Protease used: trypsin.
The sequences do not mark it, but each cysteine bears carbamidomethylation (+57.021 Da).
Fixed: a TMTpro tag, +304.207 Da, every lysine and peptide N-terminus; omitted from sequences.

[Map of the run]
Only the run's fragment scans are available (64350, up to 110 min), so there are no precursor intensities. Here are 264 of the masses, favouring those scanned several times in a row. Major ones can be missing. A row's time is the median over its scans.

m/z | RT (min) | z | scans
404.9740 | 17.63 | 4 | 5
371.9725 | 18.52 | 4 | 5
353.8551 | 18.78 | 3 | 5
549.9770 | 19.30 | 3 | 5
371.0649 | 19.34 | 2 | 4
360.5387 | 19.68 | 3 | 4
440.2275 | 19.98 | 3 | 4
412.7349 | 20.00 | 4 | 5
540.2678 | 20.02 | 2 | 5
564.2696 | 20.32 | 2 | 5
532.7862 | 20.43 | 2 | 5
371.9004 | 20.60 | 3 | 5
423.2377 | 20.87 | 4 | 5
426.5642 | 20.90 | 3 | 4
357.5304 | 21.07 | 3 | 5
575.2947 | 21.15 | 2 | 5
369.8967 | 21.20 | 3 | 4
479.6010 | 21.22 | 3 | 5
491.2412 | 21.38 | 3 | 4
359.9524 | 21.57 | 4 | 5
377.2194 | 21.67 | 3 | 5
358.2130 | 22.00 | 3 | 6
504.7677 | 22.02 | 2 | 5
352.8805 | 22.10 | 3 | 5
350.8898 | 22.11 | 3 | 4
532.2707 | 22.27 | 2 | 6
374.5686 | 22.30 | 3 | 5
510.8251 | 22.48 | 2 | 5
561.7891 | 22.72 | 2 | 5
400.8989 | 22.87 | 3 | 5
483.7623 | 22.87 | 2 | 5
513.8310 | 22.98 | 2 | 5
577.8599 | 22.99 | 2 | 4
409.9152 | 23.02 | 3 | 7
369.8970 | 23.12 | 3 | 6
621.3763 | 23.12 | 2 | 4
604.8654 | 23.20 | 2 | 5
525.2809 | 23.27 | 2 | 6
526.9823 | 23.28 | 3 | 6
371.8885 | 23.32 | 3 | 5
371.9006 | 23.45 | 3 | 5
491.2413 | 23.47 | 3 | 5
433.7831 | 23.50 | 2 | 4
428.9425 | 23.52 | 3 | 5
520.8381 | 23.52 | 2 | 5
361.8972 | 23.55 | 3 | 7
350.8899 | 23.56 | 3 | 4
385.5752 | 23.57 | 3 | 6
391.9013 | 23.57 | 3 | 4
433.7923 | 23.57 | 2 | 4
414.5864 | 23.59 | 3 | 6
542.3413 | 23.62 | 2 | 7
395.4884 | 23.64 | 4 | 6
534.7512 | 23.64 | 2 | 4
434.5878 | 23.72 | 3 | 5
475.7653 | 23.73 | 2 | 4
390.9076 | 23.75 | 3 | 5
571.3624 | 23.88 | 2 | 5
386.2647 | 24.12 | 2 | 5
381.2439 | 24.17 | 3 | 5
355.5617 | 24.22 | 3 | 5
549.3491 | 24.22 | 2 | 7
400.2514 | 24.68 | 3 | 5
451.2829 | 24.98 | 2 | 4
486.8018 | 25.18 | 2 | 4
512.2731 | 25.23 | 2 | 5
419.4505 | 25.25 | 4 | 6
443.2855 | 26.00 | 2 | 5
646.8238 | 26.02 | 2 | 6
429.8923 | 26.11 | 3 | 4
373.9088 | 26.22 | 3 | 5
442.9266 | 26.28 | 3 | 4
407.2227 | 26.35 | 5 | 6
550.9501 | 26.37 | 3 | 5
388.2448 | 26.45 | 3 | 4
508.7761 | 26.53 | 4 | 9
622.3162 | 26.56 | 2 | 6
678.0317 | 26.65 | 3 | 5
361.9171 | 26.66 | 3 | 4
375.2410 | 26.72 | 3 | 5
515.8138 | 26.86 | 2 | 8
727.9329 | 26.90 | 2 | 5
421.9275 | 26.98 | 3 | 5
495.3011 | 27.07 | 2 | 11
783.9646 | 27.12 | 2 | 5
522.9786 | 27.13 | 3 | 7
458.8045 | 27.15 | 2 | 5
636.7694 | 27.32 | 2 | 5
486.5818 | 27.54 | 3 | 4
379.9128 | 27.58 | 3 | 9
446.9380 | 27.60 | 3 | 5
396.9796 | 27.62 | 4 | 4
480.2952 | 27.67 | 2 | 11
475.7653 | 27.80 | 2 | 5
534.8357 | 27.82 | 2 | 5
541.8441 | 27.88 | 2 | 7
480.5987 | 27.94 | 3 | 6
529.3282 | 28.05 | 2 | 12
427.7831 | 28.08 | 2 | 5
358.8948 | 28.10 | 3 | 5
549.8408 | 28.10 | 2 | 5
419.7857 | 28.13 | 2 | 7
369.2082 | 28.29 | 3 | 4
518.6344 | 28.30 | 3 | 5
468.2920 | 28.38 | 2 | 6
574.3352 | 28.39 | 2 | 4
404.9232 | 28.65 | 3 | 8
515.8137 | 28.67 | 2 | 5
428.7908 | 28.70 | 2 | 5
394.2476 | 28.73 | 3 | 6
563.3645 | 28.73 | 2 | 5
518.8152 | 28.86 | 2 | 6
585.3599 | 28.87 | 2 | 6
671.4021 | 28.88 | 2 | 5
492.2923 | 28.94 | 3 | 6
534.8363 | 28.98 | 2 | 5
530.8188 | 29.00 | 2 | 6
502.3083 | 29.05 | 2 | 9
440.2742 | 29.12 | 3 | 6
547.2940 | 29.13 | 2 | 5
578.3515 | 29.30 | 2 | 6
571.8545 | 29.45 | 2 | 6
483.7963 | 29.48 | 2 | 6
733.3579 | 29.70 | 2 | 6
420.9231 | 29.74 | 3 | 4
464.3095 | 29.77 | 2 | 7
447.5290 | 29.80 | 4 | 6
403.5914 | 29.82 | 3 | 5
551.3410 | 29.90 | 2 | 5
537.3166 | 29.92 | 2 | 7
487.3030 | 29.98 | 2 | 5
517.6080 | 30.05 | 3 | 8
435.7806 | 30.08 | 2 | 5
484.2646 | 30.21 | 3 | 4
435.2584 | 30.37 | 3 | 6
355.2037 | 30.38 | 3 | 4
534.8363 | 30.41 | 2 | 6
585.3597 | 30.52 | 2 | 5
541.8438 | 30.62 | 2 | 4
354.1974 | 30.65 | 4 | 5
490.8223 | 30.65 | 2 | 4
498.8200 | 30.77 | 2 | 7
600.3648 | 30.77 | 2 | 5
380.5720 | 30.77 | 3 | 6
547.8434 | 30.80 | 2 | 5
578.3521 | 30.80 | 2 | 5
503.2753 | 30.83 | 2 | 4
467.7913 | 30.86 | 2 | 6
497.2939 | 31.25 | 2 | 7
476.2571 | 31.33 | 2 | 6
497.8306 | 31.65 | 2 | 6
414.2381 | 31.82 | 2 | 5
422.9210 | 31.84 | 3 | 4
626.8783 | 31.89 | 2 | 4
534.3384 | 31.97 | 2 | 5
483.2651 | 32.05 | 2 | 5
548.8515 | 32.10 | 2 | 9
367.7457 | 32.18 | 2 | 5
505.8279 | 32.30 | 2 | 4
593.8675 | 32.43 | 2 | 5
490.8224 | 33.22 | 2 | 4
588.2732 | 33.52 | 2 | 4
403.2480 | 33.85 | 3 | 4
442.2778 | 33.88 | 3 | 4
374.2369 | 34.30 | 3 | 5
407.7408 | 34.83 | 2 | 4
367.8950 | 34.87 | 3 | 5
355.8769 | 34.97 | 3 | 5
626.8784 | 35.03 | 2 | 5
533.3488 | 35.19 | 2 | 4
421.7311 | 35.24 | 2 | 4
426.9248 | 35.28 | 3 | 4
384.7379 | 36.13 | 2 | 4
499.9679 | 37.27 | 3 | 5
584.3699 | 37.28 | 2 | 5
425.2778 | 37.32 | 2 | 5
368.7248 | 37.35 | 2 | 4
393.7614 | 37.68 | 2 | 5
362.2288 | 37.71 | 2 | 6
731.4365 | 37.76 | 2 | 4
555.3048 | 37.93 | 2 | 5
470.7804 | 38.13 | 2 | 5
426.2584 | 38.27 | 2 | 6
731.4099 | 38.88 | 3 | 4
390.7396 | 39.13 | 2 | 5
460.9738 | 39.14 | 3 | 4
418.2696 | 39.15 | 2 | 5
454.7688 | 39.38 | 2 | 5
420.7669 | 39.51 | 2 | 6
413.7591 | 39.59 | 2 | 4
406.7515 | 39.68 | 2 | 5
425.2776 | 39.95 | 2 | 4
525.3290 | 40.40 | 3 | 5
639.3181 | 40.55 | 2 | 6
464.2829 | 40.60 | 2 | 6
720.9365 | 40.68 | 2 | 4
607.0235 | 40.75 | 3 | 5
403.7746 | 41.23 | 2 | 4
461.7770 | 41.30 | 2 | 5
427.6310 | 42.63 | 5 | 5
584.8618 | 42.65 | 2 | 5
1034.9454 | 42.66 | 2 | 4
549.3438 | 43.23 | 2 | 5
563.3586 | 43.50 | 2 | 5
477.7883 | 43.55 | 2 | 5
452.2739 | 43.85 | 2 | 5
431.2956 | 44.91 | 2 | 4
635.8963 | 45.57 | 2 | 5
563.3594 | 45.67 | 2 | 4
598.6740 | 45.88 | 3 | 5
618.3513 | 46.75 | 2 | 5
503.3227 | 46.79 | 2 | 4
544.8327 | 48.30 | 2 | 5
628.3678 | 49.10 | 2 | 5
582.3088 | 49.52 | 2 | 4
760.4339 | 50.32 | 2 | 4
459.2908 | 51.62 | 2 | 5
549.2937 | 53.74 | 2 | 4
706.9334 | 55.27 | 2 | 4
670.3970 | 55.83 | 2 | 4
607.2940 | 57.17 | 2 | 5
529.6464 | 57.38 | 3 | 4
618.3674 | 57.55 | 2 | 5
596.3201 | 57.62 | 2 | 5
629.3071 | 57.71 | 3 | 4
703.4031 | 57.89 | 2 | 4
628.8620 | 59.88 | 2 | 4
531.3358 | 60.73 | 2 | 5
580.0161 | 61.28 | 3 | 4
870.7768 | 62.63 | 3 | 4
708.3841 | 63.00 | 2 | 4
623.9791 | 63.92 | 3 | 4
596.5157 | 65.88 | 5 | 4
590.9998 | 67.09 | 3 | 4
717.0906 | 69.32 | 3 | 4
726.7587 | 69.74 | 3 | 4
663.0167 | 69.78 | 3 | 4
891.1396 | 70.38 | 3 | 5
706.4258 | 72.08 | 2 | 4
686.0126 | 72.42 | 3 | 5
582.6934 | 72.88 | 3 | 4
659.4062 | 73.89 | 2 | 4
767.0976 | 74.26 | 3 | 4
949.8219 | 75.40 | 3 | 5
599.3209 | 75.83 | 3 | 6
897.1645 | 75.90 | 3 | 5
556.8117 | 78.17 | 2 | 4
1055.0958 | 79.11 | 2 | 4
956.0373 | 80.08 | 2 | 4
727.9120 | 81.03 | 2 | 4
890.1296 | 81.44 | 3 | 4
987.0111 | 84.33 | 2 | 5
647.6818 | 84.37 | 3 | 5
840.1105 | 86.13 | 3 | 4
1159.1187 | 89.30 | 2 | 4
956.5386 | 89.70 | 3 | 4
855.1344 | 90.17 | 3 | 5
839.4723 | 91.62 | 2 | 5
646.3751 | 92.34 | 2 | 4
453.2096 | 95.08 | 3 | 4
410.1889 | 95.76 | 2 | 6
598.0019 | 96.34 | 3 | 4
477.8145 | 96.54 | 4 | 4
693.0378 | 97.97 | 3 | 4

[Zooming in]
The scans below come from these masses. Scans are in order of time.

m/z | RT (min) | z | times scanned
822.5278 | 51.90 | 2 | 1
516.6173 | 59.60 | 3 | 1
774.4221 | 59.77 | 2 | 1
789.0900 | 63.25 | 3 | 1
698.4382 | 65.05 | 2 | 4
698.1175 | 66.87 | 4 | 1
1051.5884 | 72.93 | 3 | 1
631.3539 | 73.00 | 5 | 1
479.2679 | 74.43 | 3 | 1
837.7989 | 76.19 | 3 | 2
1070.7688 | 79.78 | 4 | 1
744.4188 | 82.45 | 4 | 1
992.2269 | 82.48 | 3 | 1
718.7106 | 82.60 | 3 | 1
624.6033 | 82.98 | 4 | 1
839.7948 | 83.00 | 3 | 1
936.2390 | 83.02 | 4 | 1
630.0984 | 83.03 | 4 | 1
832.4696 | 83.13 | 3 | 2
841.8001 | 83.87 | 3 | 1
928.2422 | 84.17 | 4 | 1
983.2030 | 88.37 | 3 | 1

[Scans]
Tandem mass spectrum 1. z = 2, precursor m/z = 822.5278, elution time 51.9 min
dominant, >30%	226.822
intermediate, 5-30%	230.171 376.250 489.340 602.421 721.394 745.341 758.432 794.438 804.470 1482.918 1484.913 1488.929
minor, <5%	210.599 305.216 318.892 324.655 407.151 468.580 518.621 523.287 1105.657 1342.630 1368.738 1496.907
ID: unknown

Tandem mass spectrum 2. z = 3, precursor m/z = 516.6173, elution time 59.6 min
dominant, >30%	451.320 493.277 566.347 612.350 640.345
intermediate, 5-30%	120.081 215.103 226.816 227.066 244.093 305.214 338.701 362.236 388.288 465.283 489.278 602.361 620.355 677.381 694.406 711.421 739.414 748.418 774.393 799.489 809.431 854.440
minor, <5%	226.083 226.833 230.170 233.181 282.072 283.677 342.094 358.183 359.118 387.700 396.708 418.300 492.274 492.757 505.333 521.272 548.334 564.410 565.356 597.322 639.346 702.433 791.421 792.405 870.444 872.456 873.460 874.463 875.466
ID: GMFVDQDK
Match probability: 0.99
Fragment ions: imm F (120.081), internal VD (215.103), internal DQ (244.093), y2++ (283.677), whole tag (305.214), y3-H2O++ (338.701), internal DQD (359.118), b1+ (362.236), y4-NH3++ (396.708), y1+ (451.320), a2+ (465.283), b2+ (493.277), y2-H2O+ (548.334), y2+ (566.347), a3+ (612.350), b3+ (640.345), y3-NH3+ (677.381), y3+ (694.406), a4+ (711.421), b4+ (739.414), y4-H2O+ (791.421), y4-NH3+ (792.405), y4+ (809.431), b5+ (854.440)

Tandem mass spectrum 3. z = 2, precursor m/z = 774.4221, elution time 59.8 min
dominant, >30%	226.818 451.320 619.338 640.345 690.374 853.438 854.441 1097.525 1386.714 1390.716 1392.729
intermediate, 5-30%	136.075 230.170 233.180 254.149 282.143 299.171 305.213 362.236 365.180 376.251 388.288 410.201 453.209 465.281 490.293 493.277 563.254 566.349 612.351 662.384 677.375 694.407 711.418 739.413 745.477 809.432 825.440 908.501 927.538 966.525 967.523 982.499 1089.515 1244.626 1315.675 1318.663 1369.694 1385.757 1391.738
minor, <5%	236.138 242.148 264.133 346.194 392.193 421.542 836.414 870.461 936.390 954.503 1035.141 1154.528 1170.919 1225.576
Same neutral mass as scan 2, at another charge and at about the same time. The peaks in common include that scan's b2+, b3+, b4+, b5+, y1+, y2+, y3+ and y4+.
ID: GMFVDQDK
Match probability: 0.99
Fragment ions: whole tag (305.213), b1+ (362.236), y1+ (451.320), a2+ (465.281), b2+ (493.277), y2+ (566.349), a3+ (612.351), b3+ (640.345), y3-NH3+ (677.375), y3+ (694.407), a4+ (711.418), b4+ (739.413), y4+ (809.432), b5+ (854.441), y5+ (908.501), a6+ (954.503), b6+ (982.499), b7+ (1097.525)

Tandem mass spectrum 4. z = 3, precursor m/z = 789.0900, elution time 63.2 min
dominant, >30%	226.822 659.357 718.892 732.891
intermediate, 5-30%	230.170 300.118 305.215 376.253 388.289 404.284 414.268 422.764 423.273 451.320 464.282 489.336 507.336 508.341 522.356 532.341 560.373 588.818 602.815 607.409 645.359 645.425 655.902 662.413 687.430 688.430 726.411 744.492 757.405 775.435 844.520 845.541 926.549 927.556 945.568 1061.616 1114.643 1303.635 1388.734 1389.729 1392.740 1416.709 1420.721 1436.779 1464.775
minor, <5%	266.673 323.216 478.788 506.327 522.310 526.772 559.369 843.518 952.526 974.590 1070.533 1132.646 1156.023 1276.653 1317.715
ID: VQIVTESAYDTQGM(+15.99)AK
Match probability: 0.99
Fragment ions: whole tag (305.215), b1+ (404.284), y1+ (451.320), y2+ (522.356), y7-H2O++ (526.772), b2+ (532.341), b3+ (645.425), y4-CH4SO+ (662.413), y4+ (726.411), b4+ (744.492), b5+ (845.541), b6+ (974.590), b7+ (1061.616), b8-H2O+ (1114.643), b8+ (1132.646), b10-H2O+ (1392.740)

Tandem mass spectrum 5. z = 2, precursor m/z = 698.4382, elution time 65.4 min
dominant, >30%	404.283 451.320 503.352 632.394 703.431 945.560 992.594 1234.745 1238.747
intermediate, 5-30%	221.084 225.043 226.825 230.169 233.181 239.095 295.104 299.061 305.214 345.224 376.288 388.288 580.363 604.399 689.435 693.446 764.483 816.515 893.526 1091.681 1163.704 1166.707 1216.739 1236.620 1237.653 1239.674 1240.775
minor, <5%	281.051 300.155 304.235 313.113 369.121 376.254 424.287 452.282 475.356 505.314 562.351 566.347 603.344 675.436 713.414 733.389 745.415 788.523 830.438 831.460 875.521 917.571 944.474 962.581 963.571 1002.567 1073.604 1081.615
ID: VVEALEK
Match probability: 0.99
Fragment ions: internal VEA (300.155), whole tag (305.214), a1+ (376.288), b1+ (404.283), y1+ (451.320), a2+ (475.356), b2+ (503.352), y2-H2O+ (562.351), y2+ (580.363), a3+ (604.399), b3+ (632.394), y3-H2O+ (675.436), precursor-H2O++ (689.435), y3+ (693.446), b4+ (703.431), y4+ (764.483), a5+ (788.523), b5+ (816.515), y5-H2O+ (875.521), y5+ (893.526), b6+ (945.560), y6+ (992.594)

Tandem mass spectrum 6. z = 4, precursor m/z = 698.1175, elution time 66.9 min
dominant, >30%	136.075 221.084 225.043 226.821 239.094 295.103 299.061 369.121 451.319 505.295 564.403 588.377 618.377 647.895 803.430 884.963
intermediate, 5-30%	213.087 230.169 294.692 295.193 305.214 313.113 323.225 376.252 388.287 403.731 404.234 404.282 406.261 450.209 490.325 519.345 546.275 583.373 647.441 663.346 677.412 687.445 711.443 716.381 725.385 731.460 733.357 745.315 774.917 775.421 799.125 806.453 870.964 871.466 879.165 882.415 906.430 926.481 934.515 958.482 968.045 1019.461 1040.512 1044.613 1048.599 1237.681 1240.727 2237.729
ID: TGEQFERPVTVGYM(+15.99)YM(+15.99)LK
Match probability: 0.99
Fragment ions: imm Y (136.075), whole tag (305.214), b1+ (406.261), y1+ (451.319), y2+ (564.403), y3-CH4SO+ (647.441), y3+ (711.443), b10-H2O++ (716.381), b10++ (725.385), b11++ (774.917), b11++ iso1 (775.421), b12++ (803.430), b13++ (884.963), b14++ (958.482)
Likely also present: TLSAEQIQEVVHK (3+), giving b2+ (519.345), y2+ (588.377), b4+ (677.412), y3+ (687.445), b5+ (806.453), b6+ (934.515)

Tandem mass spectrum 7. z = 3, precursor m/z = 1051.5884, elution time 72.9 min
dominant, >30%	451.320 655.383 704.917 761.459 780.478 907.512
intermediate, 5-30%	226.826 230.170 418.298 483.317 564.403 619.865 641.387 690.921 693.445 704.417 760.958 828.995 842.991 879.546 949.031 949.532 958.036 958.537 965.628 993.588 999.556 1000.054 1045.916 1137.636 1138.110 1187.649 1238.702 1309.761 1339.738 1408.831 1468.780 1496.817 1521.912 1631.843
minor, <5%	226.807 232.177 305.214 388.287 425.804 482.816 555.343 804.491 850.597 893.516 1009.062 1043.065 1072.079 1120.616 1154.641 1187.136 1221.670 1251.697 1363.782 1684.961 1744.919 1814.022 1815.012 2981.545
ID: LKDGSEAVLYETTSGNVSEIK
Match probability: 0.99
Fragment ions: whole tag (305.214), b1+ (418.298), b2++ (425.804), y1+ (451.320), b3++ (483.317), b5++ (555.343), y2+ (564.403), b6++ (619.865), b7++ (655.383), y3+ (693.445), b8++ (704.917), b9++ (761.459), y4+ (780.478), b10++ (842.991), b2+ (850.597), y5+ (879.546), b11++ (907.512), b12-H2O++ (949.031), b12-H2O++ iso1 (949.532), b12++ (958.036), b12++ iso1 (958.537), b3+ (965.628), y6+ (993.588), b13-H2O++ (999.556), b13-NH3++ (1000.054), b14-H2O++ (1043.065), precursor-NH3+++ (1045.916), b15-NH3++ (1072.079), y8-NH3+ (1120.616), y8+ (1137.636), b17++ (1187.136), y9-NH3+ (1221.670), b7+ (1309.761), y10+ (1339.738), b8+ (1408.831), y11+ (1468.780), b9+ (1521.912), y12+ (1631.843), b10+ (1684.961), y13+ (1744.919), b11+ (1814.022), b11+ iso1 (1815.012)

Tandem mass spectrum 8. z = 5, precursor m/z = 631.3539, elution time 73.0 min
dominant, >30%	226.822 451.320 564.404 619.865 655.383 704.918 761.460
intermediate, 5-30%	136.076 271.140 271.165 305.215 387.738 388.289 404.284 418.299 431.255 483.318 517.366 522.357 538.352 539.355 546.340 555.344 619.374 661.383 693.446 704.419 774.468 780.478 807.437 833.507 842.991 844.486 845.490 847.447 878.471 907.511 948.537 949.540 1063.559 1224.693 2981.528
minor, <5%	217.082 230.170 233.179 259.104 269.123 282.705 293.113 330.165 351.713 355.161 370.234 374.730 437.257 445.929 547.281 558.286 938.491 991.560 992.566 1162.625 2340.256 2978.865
The same neutral mass as scan 7, in a different charge state and at about the same time. The peaks in common include scan 7's b8++, b9++, b10++, b11++, y1+, y2+, y3+ and y4+.
ID: LKDGSEAVLYETTSGNVSEIK
Match probability: 0.99
Fragment ions: imm Y (136.076), internal SE (217.082), internal SGN (259.104), internal GNV (271.140), y2++ (282.705), internal YE (293.113), whole tag (305.215), internal SEI (330.165), b1+ (418.299), y1+ (451.320), b3++ (483.318), b5-H2O++ (546.340), b5++ (555.344), y2+ (564.404), b6++ (619.865), b7++ (655.383), y3+ (693.446), b8++ (704.918), b9++ (761.460), y4+ (780.478), b10++ (842.991), b11++ (907.511)

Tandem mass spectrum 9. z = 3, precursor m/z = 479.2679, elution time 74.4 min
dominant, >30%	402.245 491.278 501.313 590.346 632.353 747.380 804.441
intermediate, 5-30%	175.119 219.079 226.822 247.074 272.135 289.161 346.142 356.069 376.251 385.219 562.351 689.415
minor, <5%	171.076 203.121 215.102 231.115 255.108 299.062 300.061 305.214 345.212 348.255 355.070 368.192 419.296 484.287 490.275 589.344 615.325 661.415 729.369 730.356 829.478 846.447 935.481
ID: ADVVDMVINR
Match probability: 0.99
Fragment ions: y1+ (175.119), internal MV-CO (203.121), internal DV (215.102), internal DM-CO (219.079), internal MV (231.115), internal DM (247.074), y2-NH3+ (272.135), y2+ (289.161), whole tag (305.214), internal VDM (346.142), a1+ (348.255), b1+ (376.251), y3-NH3+ (385.219), y3+ (402.245), y4-NH3+ (484.287), b2+ (491.278), y4+ (501.313), a3+ (562.351), b3+ (590.346), y5-NH3+ (615.325), y5+ (632.353), a4+ (661.415), b4+ (689.415), y6-H2O+ (729.369), y6-NH3+ (730.356), y6+ (747.380), b5+ (804.441), y7+ (846.447), b6+ (935.481)

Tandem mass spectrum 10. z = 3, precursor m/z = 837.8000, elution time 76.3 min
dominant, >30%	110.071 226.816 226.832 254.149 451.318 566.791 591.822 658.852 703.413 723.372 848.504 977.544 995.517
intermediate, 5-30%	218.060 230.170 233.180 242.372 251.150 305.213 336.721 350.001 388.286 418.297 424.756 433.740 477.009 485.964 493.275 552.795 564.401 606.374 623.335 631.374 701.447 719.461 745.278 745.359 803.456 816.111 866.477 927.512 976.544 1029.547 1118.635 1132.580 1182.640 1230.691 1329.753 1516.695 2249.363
ID: LTSIEEPVGVPSATDM(+15.99)IK
Match probability: 0.99
Fragment ions: internal PVG (254.149), whole tag (305.213), b1+ (418.297), y1+ (451.318), y2+ (564.401), y8++ (591.822), b3+ (606.374), b4-H2O+ (701.447), b4+ (719.461), b5+ (848.504), y5+ (927.512), b6+ (977.544), y8-CH4SO+ (1118.635), y8+ (1182.640), b9+ (1230.691), b10+ (1329.753)

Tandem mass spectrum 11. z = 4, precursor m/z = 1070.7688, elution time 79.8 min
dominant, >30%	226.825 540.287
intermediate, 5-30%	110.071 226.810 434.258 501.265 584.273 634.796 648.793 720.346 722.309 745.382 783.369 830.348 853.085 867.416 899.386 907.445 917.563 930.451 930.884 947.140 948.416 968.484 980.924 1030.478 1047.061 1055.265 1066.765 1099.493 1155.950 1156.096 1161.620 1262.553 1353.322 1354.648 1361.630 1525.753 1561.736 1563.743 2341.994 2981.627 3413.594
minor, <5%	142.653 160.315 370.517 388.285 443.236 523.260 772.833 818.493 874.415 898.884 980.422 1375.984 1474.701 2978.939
ID: EGNDFYHEM(+15.99)TDSNVIDKVSLVYGQMNEPPGNR
Match probability: 0.99
Fragment ions: imm H (110.071), b1+ (434.258), y4+ (443.236), y5-NH3+ (523.260), y5+ (540.287), b7++ (584.273), b8++ (648.793), b4+ (720.346), b9++ (722.309), b10++ (772.833), y7+ (783.369), b11++ (830.348), b5+ (867.416), b13++ (930.884), b14++ (980.422), b14++ iso1 (980.924), b6+ (1030.478), y16++ (1047.061), y10+ (1099.493), y11+ (1262.553), y12+ (1361.630), y13+ (1474.701), y14+ (1561.736)

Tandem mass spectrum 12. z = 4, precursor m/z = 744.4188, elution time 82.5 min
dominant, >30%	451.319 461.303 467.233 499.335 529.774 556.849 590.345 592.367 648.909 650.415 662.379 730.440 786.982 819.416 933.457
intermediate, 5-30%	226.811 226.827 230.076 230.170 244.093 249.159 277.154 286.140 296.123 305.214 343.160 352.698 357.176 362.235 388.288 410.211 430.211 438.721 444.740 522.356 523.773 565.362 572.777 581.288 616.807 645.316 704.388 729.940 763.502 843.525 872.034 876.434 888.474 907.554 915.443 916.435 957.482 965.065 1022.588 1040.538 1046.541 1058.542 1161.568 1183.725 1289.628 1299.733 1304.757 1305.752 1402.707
ID: GVENDGGLDAGLIYLADKNK
Match probability: 0.99
Fragment ions: internal ND (230.076), internal EN (244.093), internal IY-CO (249.159), internal IY (277.154), internal GLD (286.140), whole tag (305.214), internal VEN (343.160), internal GLDA (357.176), b1+ (362.235), y1+ (451.319), b2+ (461.303), y3++ (499.335), y4++ (556.849), y2+ (565.362), b3+ (590.345), y5++ (592.367), y6++ (648.909), internal DKN (662.379), b4+ (704.388), y7++ (730.440), y8++ (786.982), b5+ (819.416), y9++ (843.525), y10++ (872.034), b6+ (876.434), y11++ (907.554), b7-H2O+ (915.443), b7-NH3+ (916.435), b7+ (933.457), y12++ (965.065), b8+ (1046.541), b9+ (1161.568), y5+ (1183.725), b11+ (1289.628), b12+ (1402.707)

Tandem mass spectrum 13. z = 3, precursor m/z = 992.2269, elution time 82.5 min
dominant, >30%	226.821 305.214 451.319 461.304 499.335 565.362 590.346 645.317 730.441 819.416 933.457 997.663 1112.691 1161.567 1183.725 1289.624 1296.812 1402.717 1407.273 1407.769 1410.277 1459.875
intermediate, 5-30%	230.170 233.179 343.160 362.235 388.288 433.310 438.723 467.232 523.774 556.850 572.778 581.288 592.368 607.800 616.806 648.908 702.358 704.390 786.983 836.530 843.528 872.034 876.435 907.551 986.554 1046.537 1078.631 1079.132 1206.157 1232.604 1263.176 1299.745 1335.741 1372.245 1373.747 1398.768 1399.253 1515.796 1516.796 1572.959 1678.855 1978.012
The same neutral mass as scan 12, in a different charge state and at about the same time. Shared peaks include scan 12's y5+, y5++, y6++, y7++, y8++, y9++, y10++ and y11++.
ID: GVENDGGLDAGLIYLADKNK
Match probability: 0.99
Fragment ions: whole tag (305.214), internal VEN (343.160), b1+ (362.235), a2+ (433.310), y1+ (451.319), b2+ (461.304), y3++ (499.335), y4++ (556.850), y2+ (565.362), b3+ (590.346), y5++ (592.368), y6++ (648.908), b4+ (704.390), y7++ (730.441), y8++ (786.983), b5+ (819.416), y9++ (843.528), y10++ (872.034), b6+ (876.435), y11++ (907.551), b7+ (933.457), precursor-NH3+++ (986.554), y3+ (997.663), b8+ (1046.537), y15++ (1078.631), y15++ iso1 (1079.132), y4+ (1112.691), b9+ (1161.567), y5+ (1183.725), b10+ (1232.604), b11+ (1289.624), y6+ (1296.812), b12+ (1402.717), y7+ (1459.875), b13+ (1515.796), b13+ iso1 (1516.796), y8+ (1572.959), b14+ (1678.855), b17+ (1978.012)

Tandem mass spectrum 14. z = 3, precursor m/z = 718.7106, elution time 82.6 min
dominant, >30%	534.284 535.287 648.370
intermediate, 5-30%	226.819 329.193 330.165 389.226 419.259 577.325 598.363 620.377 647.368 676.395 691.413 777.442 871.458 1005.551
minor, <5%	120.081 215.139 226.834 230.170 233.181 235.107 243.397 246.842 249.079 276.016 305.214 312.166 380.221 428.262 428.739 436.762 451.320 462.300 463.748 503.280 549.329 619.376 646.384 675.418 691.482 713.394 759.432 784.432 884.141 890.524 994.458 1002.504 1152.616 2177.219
ID: GNTVTIDFMSADGIVPGR
Match probability: 0.99
Fragment ions: imm F (120.081), whole tag (305.214), y3-NH3+ (312.166), y3+ (329.193), internal TID (330.165), y4+ (428.262), a3+ (549.329), b3+ (577.325), y6+ (598.363), b4+ (676.395), y7+ (713.394), b5-H2O+ (759.432), b5+ (777.442), y8+ (784.432), y9+ (871.458), b6+ (890.524), y10+ (1002.504), b7+ (1005.551), b8+ (1152.616)

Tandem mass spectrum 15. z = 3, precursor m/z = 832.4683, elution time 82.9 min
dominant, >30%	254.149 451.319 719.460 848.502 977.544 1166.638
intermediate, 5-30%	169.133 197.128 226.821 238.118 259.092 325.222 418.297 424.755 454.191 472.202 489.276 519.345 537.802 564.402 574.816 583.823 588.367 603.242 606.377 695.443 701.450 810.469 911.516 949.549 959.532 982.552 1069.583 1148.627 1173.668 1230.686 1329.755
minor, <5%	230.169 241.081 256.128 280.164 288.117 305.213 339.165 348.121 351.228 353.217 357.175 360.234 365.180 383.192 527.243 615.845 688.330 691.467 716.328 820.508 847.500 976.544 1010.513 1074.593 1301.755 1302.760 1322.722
Against scan 10, this peptide measures about 16.00 Da lighter. Recurring here: that scan's b3+, b4+, b5+, b6+, b9+, b10+, y1+ and y2+. Shifted by that mass, divided by the ion's charge: scan 10's y5+ to 911.516, y8+ to 1166.638, y8++ to 583.823.
ID: LTSIEEPVGVPSATDMIK
Match probability: 0.99
Fragment ions: internal PV-CO (169.133), internal PV (197.128), internal PSA-H2O (238.118), internal EE-H2O (241.081), internal PVG (254.149), internal PSA (256.128), internal EE (259.092), internal ATD (288.117), whole tag (305.213), internal TDM (348.121), internal PVGV (353.217), internal PSAT (357.175), internal EPVG (383.192), b1+ (418.297), y1+ (451.319), internal PSATD (472.202), b2+ (519.345), y2+ (564.402), y8-H2O++ (574.816), y8++ (583.823), b3-H2O+ (588.367), internal PSATDM (603.242), b3+ (606.377), a4+ (691.467), y3+ (695.443), b4-H2O+ (701.450), b4+ (719.460), y4+ (810.469), a5+ (820.508), b5+ (848.502), y5+ (911.516), a6+ (949.549), b6-H2O+ (959.532), b6+ (977.544), y6+ (982.552), y7+ (1069.583), b7+ (1074.593), y8-H2O+ (1148.627), y8+ (1166.638), b8+ (1173.668), b9+ (1230.686), a10+ (1301.755), a10+ iso1 (1302.760), y10+ (1322.722), b10+ (1329.755)

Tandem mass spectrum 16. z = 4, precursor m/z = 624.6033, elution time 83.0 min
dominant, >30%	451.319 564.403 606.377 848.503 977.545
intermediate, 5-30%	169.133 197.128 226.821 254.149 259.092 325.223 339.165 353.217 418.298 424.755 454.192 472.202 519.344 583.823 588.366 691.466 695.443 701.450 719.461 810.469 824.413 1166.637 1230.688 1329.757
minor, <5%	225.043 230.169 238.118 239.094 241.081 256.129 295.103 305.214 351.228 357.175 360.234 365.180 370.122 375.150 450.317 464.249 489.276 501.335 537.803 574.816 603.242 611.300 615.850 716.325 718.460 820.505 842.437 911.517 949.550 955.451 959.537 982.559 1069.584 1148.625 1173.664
Same neutral mass as scan 15, at another charge and at about the same time. The peaks in common include that scan's y2+, y3+, y4+, y5+, y6+, y7+, y8+ and y8++.
ID: LTSIEEPVGVPSATDMIK
Match probability: 0.99
Fragment ions: internal PV-CO (169.133), internal PV (197.128), internal PSA-H2O (238.118), internal EE-H2O (241.081), internal PVG (254.149), internal PSA (256.129), internal EE (259.092), whole tag (305.214), internal PVGV (353.217), internal PSAT (357.175), internal SATD (375.150), b1+ (418.298), y1+ (451.319), internal PSATD (472.202), b2-H2O+ (501.335), b2+ (519.344), y2+ (564.403), y8-H2O++ (574.816), y8++ (583.823), b3-H2O+ (588.366), internal PSATDM (603.242), b3+ (606.377), a4+ (691.466), y3+ (695.443), b4-H2O+ (701.450), b4+ (719.461), y4+ (810.469), a5+ (820.505), b5+ (848.503), y5+ (911.517), a6+ (949.550), b6-H2O+ (959.537), b6+ (977.545), y6+ (982.559), y7+ (1069.584), y8-H2O+ (1148.625), y8+ (1166.637), b8+ (1173.664), b9+ (1230.688), b10+ (1329.757)

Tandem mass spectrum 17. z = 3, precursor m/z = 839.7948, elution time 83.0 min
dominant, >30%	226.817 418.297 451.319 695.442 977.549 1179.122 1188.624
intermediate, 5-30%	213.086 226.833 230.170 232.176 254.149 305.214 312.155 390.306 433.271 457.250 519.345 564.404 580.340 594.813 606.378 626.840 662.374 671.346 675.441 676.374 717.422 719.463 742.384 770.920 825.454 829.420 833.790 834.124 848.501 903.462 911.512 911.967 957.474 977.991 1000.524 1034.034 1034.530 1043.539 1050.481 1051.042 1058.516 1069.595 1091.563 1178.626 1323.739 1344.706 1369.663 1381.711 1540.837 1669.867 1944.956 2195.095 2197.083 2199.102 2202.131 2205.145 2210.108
Against scan 16, the neutral mass is about 21.98 Da heavier. Recurring here: that scan's b2+, b3+, b4+, b5+, b6+, y1+, y2+ and y3+. Shifted by that mass, divided by the ion's charge: that scan's y7+ to 1091.563, y8+ to 1188.624, y8++ to 594.813.
ID: LTSIEEPVGVPSATDMIK + a sodium ion in place of a proton (+21.982 Da) (site open)
Match probability: 0.90
Fragment ions: internal PVG (254.149), whole tag (305.214), a1+ (390.306), b1+ (418.297), y1+ (451.319), b2+ (519.345), y2+ (564.404), y8++ (594.813), b3+ (606.378), y3+ (695.442), b4+ (719.463), y12++ (770.920), precursor-H2O+++ (833.790), precursor-NH3+++ (834.124), b5+ (848.501), b6+ (977.549), y7+ (1091.563), y8+ (1188.624), y10+ (1344.706), y12+ (1540.837), y13+ (1669.867)

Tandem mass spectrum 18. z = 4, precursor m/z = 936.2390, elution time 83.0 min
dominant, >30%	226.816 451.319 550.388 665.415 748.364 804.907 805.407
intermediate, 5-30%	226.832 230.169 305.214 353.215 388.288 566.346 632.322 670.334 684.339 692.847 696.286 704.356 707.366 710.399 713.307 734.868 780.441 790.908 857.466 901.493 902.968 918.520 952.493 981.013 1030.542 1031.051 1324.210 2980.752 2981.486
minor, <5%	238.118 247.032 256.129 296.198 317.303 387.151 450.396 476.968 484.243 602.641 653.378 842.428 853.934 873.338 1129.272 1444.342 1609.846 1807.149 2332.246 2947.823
ID: GAHALW(+31.99)EEHQIPVVGVPGTIDNDIFGSDK
Match probability: 0.35
Alternatives: something unlisted, 0.65
Fragment ions: internal PGT-H2O (238.118), internal PGT (256.129), internal PVV (296.198), whole tag (305.214), internal PVVG (353.215), y1+ (451.319), internal PGTID (484.243), y2+ (566.346), y3+ (653.378), b9++ (684.339), y4+ (710.399), b10++ (748.364), b11++ (804.907), b11++ iso1 (805.407), y5+ (857.466), b13++ (902.968), b14++ (952.493), b15++ (981.013), b16++ (1030.542), b16++ iso1 (1031.051)

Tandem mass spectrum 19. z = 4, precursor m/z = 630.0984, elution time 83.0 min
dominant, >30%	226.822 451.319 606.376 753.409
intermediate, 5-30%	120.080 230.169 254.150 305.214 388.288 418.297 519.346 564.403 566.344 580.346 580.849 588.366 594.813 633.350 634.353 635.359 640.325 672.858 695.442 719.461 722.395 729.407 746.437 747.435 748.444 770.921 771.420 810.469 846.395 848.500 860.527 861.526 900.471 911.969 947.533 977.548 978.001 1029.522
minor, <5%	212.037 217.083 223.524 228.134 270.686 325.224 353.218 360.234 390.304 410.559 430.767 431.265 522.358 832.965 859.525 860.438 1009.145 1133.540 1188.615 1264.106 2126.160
Same neutral mass as scan 17, at another charge and at about the same time. The peaks in common include that scan's b5+, b6+, y1+, y2+, y3+, y8+, y8++ and y12++.
ID: LTSIEEPVGVPSATDMIK with a sodium ion in place of a proton (+21.982 Da) (unlocalised)
Match probability: 0.90
Fragment ions: internal PVG (254.150), whole tag (305.214), internal PVGV (353.218), a1+ (390.304), b1+ (418.297), y1+ (451.319), b2+ (519.346), y2+ (564.403), b3-H2O+ (588.366), y8++ (594.813), b3+ (606.376), y10++ (672.858), y3+ (695.442), b4+ (719.461), y11++ (722.395), y12++ (770.921), y12++ iso1 (771.420), b5+ (848.500), b6+ (977.548), y8+ (1188.615)

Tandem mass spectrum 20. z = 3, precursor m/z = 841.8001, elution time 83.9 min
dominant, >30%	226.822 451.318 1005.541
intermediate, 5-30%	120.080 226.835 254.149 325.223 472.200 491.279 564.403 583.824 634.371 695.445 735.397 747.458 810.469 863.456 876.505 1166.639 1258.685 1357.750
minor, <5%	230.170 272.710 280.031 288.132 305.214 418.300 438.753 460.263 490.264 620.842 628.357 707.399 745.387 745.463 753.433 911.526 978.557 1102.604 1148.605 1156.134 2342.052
Relative to scan 16, the neutral mass is about 27.99 Da heavier. The peaks in common include that scan's b1+, y1+, y2+, y3+, y4+, y5+, y8+ and y8++. Shifted by that mass: scan 16's b3+ to 634.371, b4+ to 747.458, b5+ to 876.505, b6+ to 1005.541, b9+ to 1258.685.
ID: LTS(+27.99)IEEPVGVPSATDMIK
Match probability: 0.55
Alternatives: LT(+27.99)SIEEPVGVPSATDMIK, 0.35
The fragments leave the site open.
Fragment ions for the leading candidate: internal PVG (254.149), whole tag (305.214), b1+ (418.300), y1+ (451.318), internal PSATD (472.200), y2+ (564.403), y8++ (583.824), b3+ (634.371), y3+ (695.445), b4+ (747.458), y4+ (810.469), b5+ (876.505), y5+ (911.526), b6+ (1005.541), b7+ (1102.604), y8+ (1166.639), b9+ (1258.685), b10+ (1357.750)

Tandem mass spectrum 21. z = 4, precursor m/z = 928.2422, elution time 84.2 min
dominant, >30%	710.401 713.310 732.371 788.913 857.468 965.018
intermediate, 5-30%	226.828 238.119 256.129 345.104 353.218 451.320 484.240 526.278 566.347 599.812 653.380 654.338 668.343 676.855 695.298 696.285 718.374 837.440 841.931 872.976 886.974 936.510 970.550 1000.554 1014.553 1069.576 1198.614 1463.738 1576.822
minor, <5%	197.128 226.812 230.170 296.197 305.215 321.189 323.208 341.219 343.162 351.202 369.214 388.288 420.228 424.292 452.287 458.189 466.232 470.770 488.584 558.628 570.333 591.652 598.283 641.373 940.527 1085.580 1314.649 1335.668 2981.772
ID: GAHALWEEHQIPVVGVPGTIDNDIFGSDK
Match probability: 0.99
Fragment ions: internal PV (197.128), internal PGT-H2O (238.119), internal PGT (256.129), internal PVV (296.197), whole tag (305.215), b4++ (321.189), internal IDN (343.162), internal DND (345.104), internal PVVG (353.218), internal PGTI (369.214), y5-H2O++ (420.228), y1+ (451.320), internal PVVGV (452.287), internal IDND (458.189), b6++ (470.770), internal PGTID (484.240), b10+++ (488.584), b11+++ (526.278), b12+++ (558.628), y2+ (566.347), b3+ (570.333), b13+++ (591.652), internal PGTIDN (598.283), b8++ (599.812), b4+ (641.373), y3+ (653.380), b9++ (668.343), y4+ (710.401), b10++ (732.371), b11++ (788.913), b12++ (837.440), y13++ (841.931), y5+ (857.468), b13++ (886.974), b14++ (936.510), b6+ (940.527), b15++ (965.018), y6+ (970.550), b16++ (1014.553), b7+ (1069.576), y7+ (1085.580), b8+ (1198.614), y9+ (1314.649), b9+ (1335.668), b10+ (1463.738), b11+ (1576.822)

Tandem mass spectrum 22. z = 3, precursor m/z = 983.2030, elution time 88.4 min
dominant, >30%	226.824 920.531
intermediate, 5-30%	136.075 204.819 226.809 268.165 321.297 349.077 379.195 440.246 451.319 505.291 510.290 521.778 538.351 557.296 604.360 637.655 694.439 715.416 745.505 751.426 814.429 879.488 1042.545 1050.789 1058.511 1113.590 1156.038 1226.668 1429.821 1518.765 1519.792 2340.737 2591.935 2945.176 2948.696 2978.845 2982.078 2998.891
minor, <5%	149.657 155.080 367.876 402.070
ID: EAVFQYALYEPGLLEPEGVSK
Match probability: 0.99
Fragment ions: imm Y (136.075), internal PG (155.080), internal PGL (268.165), y1+ (451.319), b2+ (505.291), internal PGLLE (510.290), y2+ (538.351), b3+ (604.360), y4+ (694.439), y11++ (715.416), b4+ (751.426), b5+ (879.488), y6+ (920.531), b6+ (1042.545), b7+ (1113.590), b8+ (1226.668), y11+ (1429.821), b10+ (1518.765)

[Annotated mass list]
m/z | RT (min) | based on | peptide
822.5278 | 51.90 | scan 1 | unassigned
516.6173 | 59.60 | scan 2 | GMFVDQDK
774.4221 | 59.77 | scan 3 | GMFVDQDK
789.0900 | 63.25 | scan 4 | VQIVTESAYDTQGM(+15.99)AK
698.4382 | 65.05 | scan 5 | VVEALEK
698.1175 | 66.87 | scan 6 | TGEQFERPVTVGYM(+15.99)YM(+15.99)LK
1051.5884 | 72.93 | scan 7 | LKDGSEAVLYETTSGNVSEIK
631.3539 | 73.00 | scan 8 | LKDGSEAVLYETTSGNVSEIK
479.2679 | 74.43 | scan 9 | ADVVDMVINR
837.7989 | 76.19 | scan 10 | LTSIEEPVGVPSATDM(+15.99)IK
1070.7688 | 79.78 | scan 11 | EGNDFYHEM(+15.99)TDSNVIDKVSLVYGQMNEPPGNR
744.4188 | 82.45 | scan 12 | GVENDGGLDAGLIYLADKNK
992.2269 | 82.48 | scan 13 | GVENDGGLDAGLIYLADKNK
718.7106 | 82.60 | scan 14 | GNTVTIDFMSADGIVPGR
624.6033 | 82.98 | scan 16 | LTSIEEPVGVPSATDMIK
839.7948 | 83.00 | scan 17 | LTSIEEPVGVPSATDMIK plus a sodium ion in place of a proton (+21.982 Da), site not determined
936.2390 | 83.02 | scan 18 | GAHALW(+31.99)EEHQIPVVGVPGTIDNDIFGSDK (only a guess)
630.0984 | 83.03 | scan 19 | LTSIEEPVGVPSATDMIK + a sodium ion in place of a proton (+21.982 Da) (site open)
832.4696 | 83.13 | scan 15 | LTSIEEPVGVPSATDMIK
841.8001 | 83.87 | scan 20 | LTS(+27.99)IEEPVGVPSATDMIK (site uncertain)
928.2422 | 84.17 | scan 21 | GAHALWEEHQIPVVGVPGTIDNDIFGSDK
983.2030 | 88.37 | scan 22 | EAVFQYALYEPGLLEPEGVSK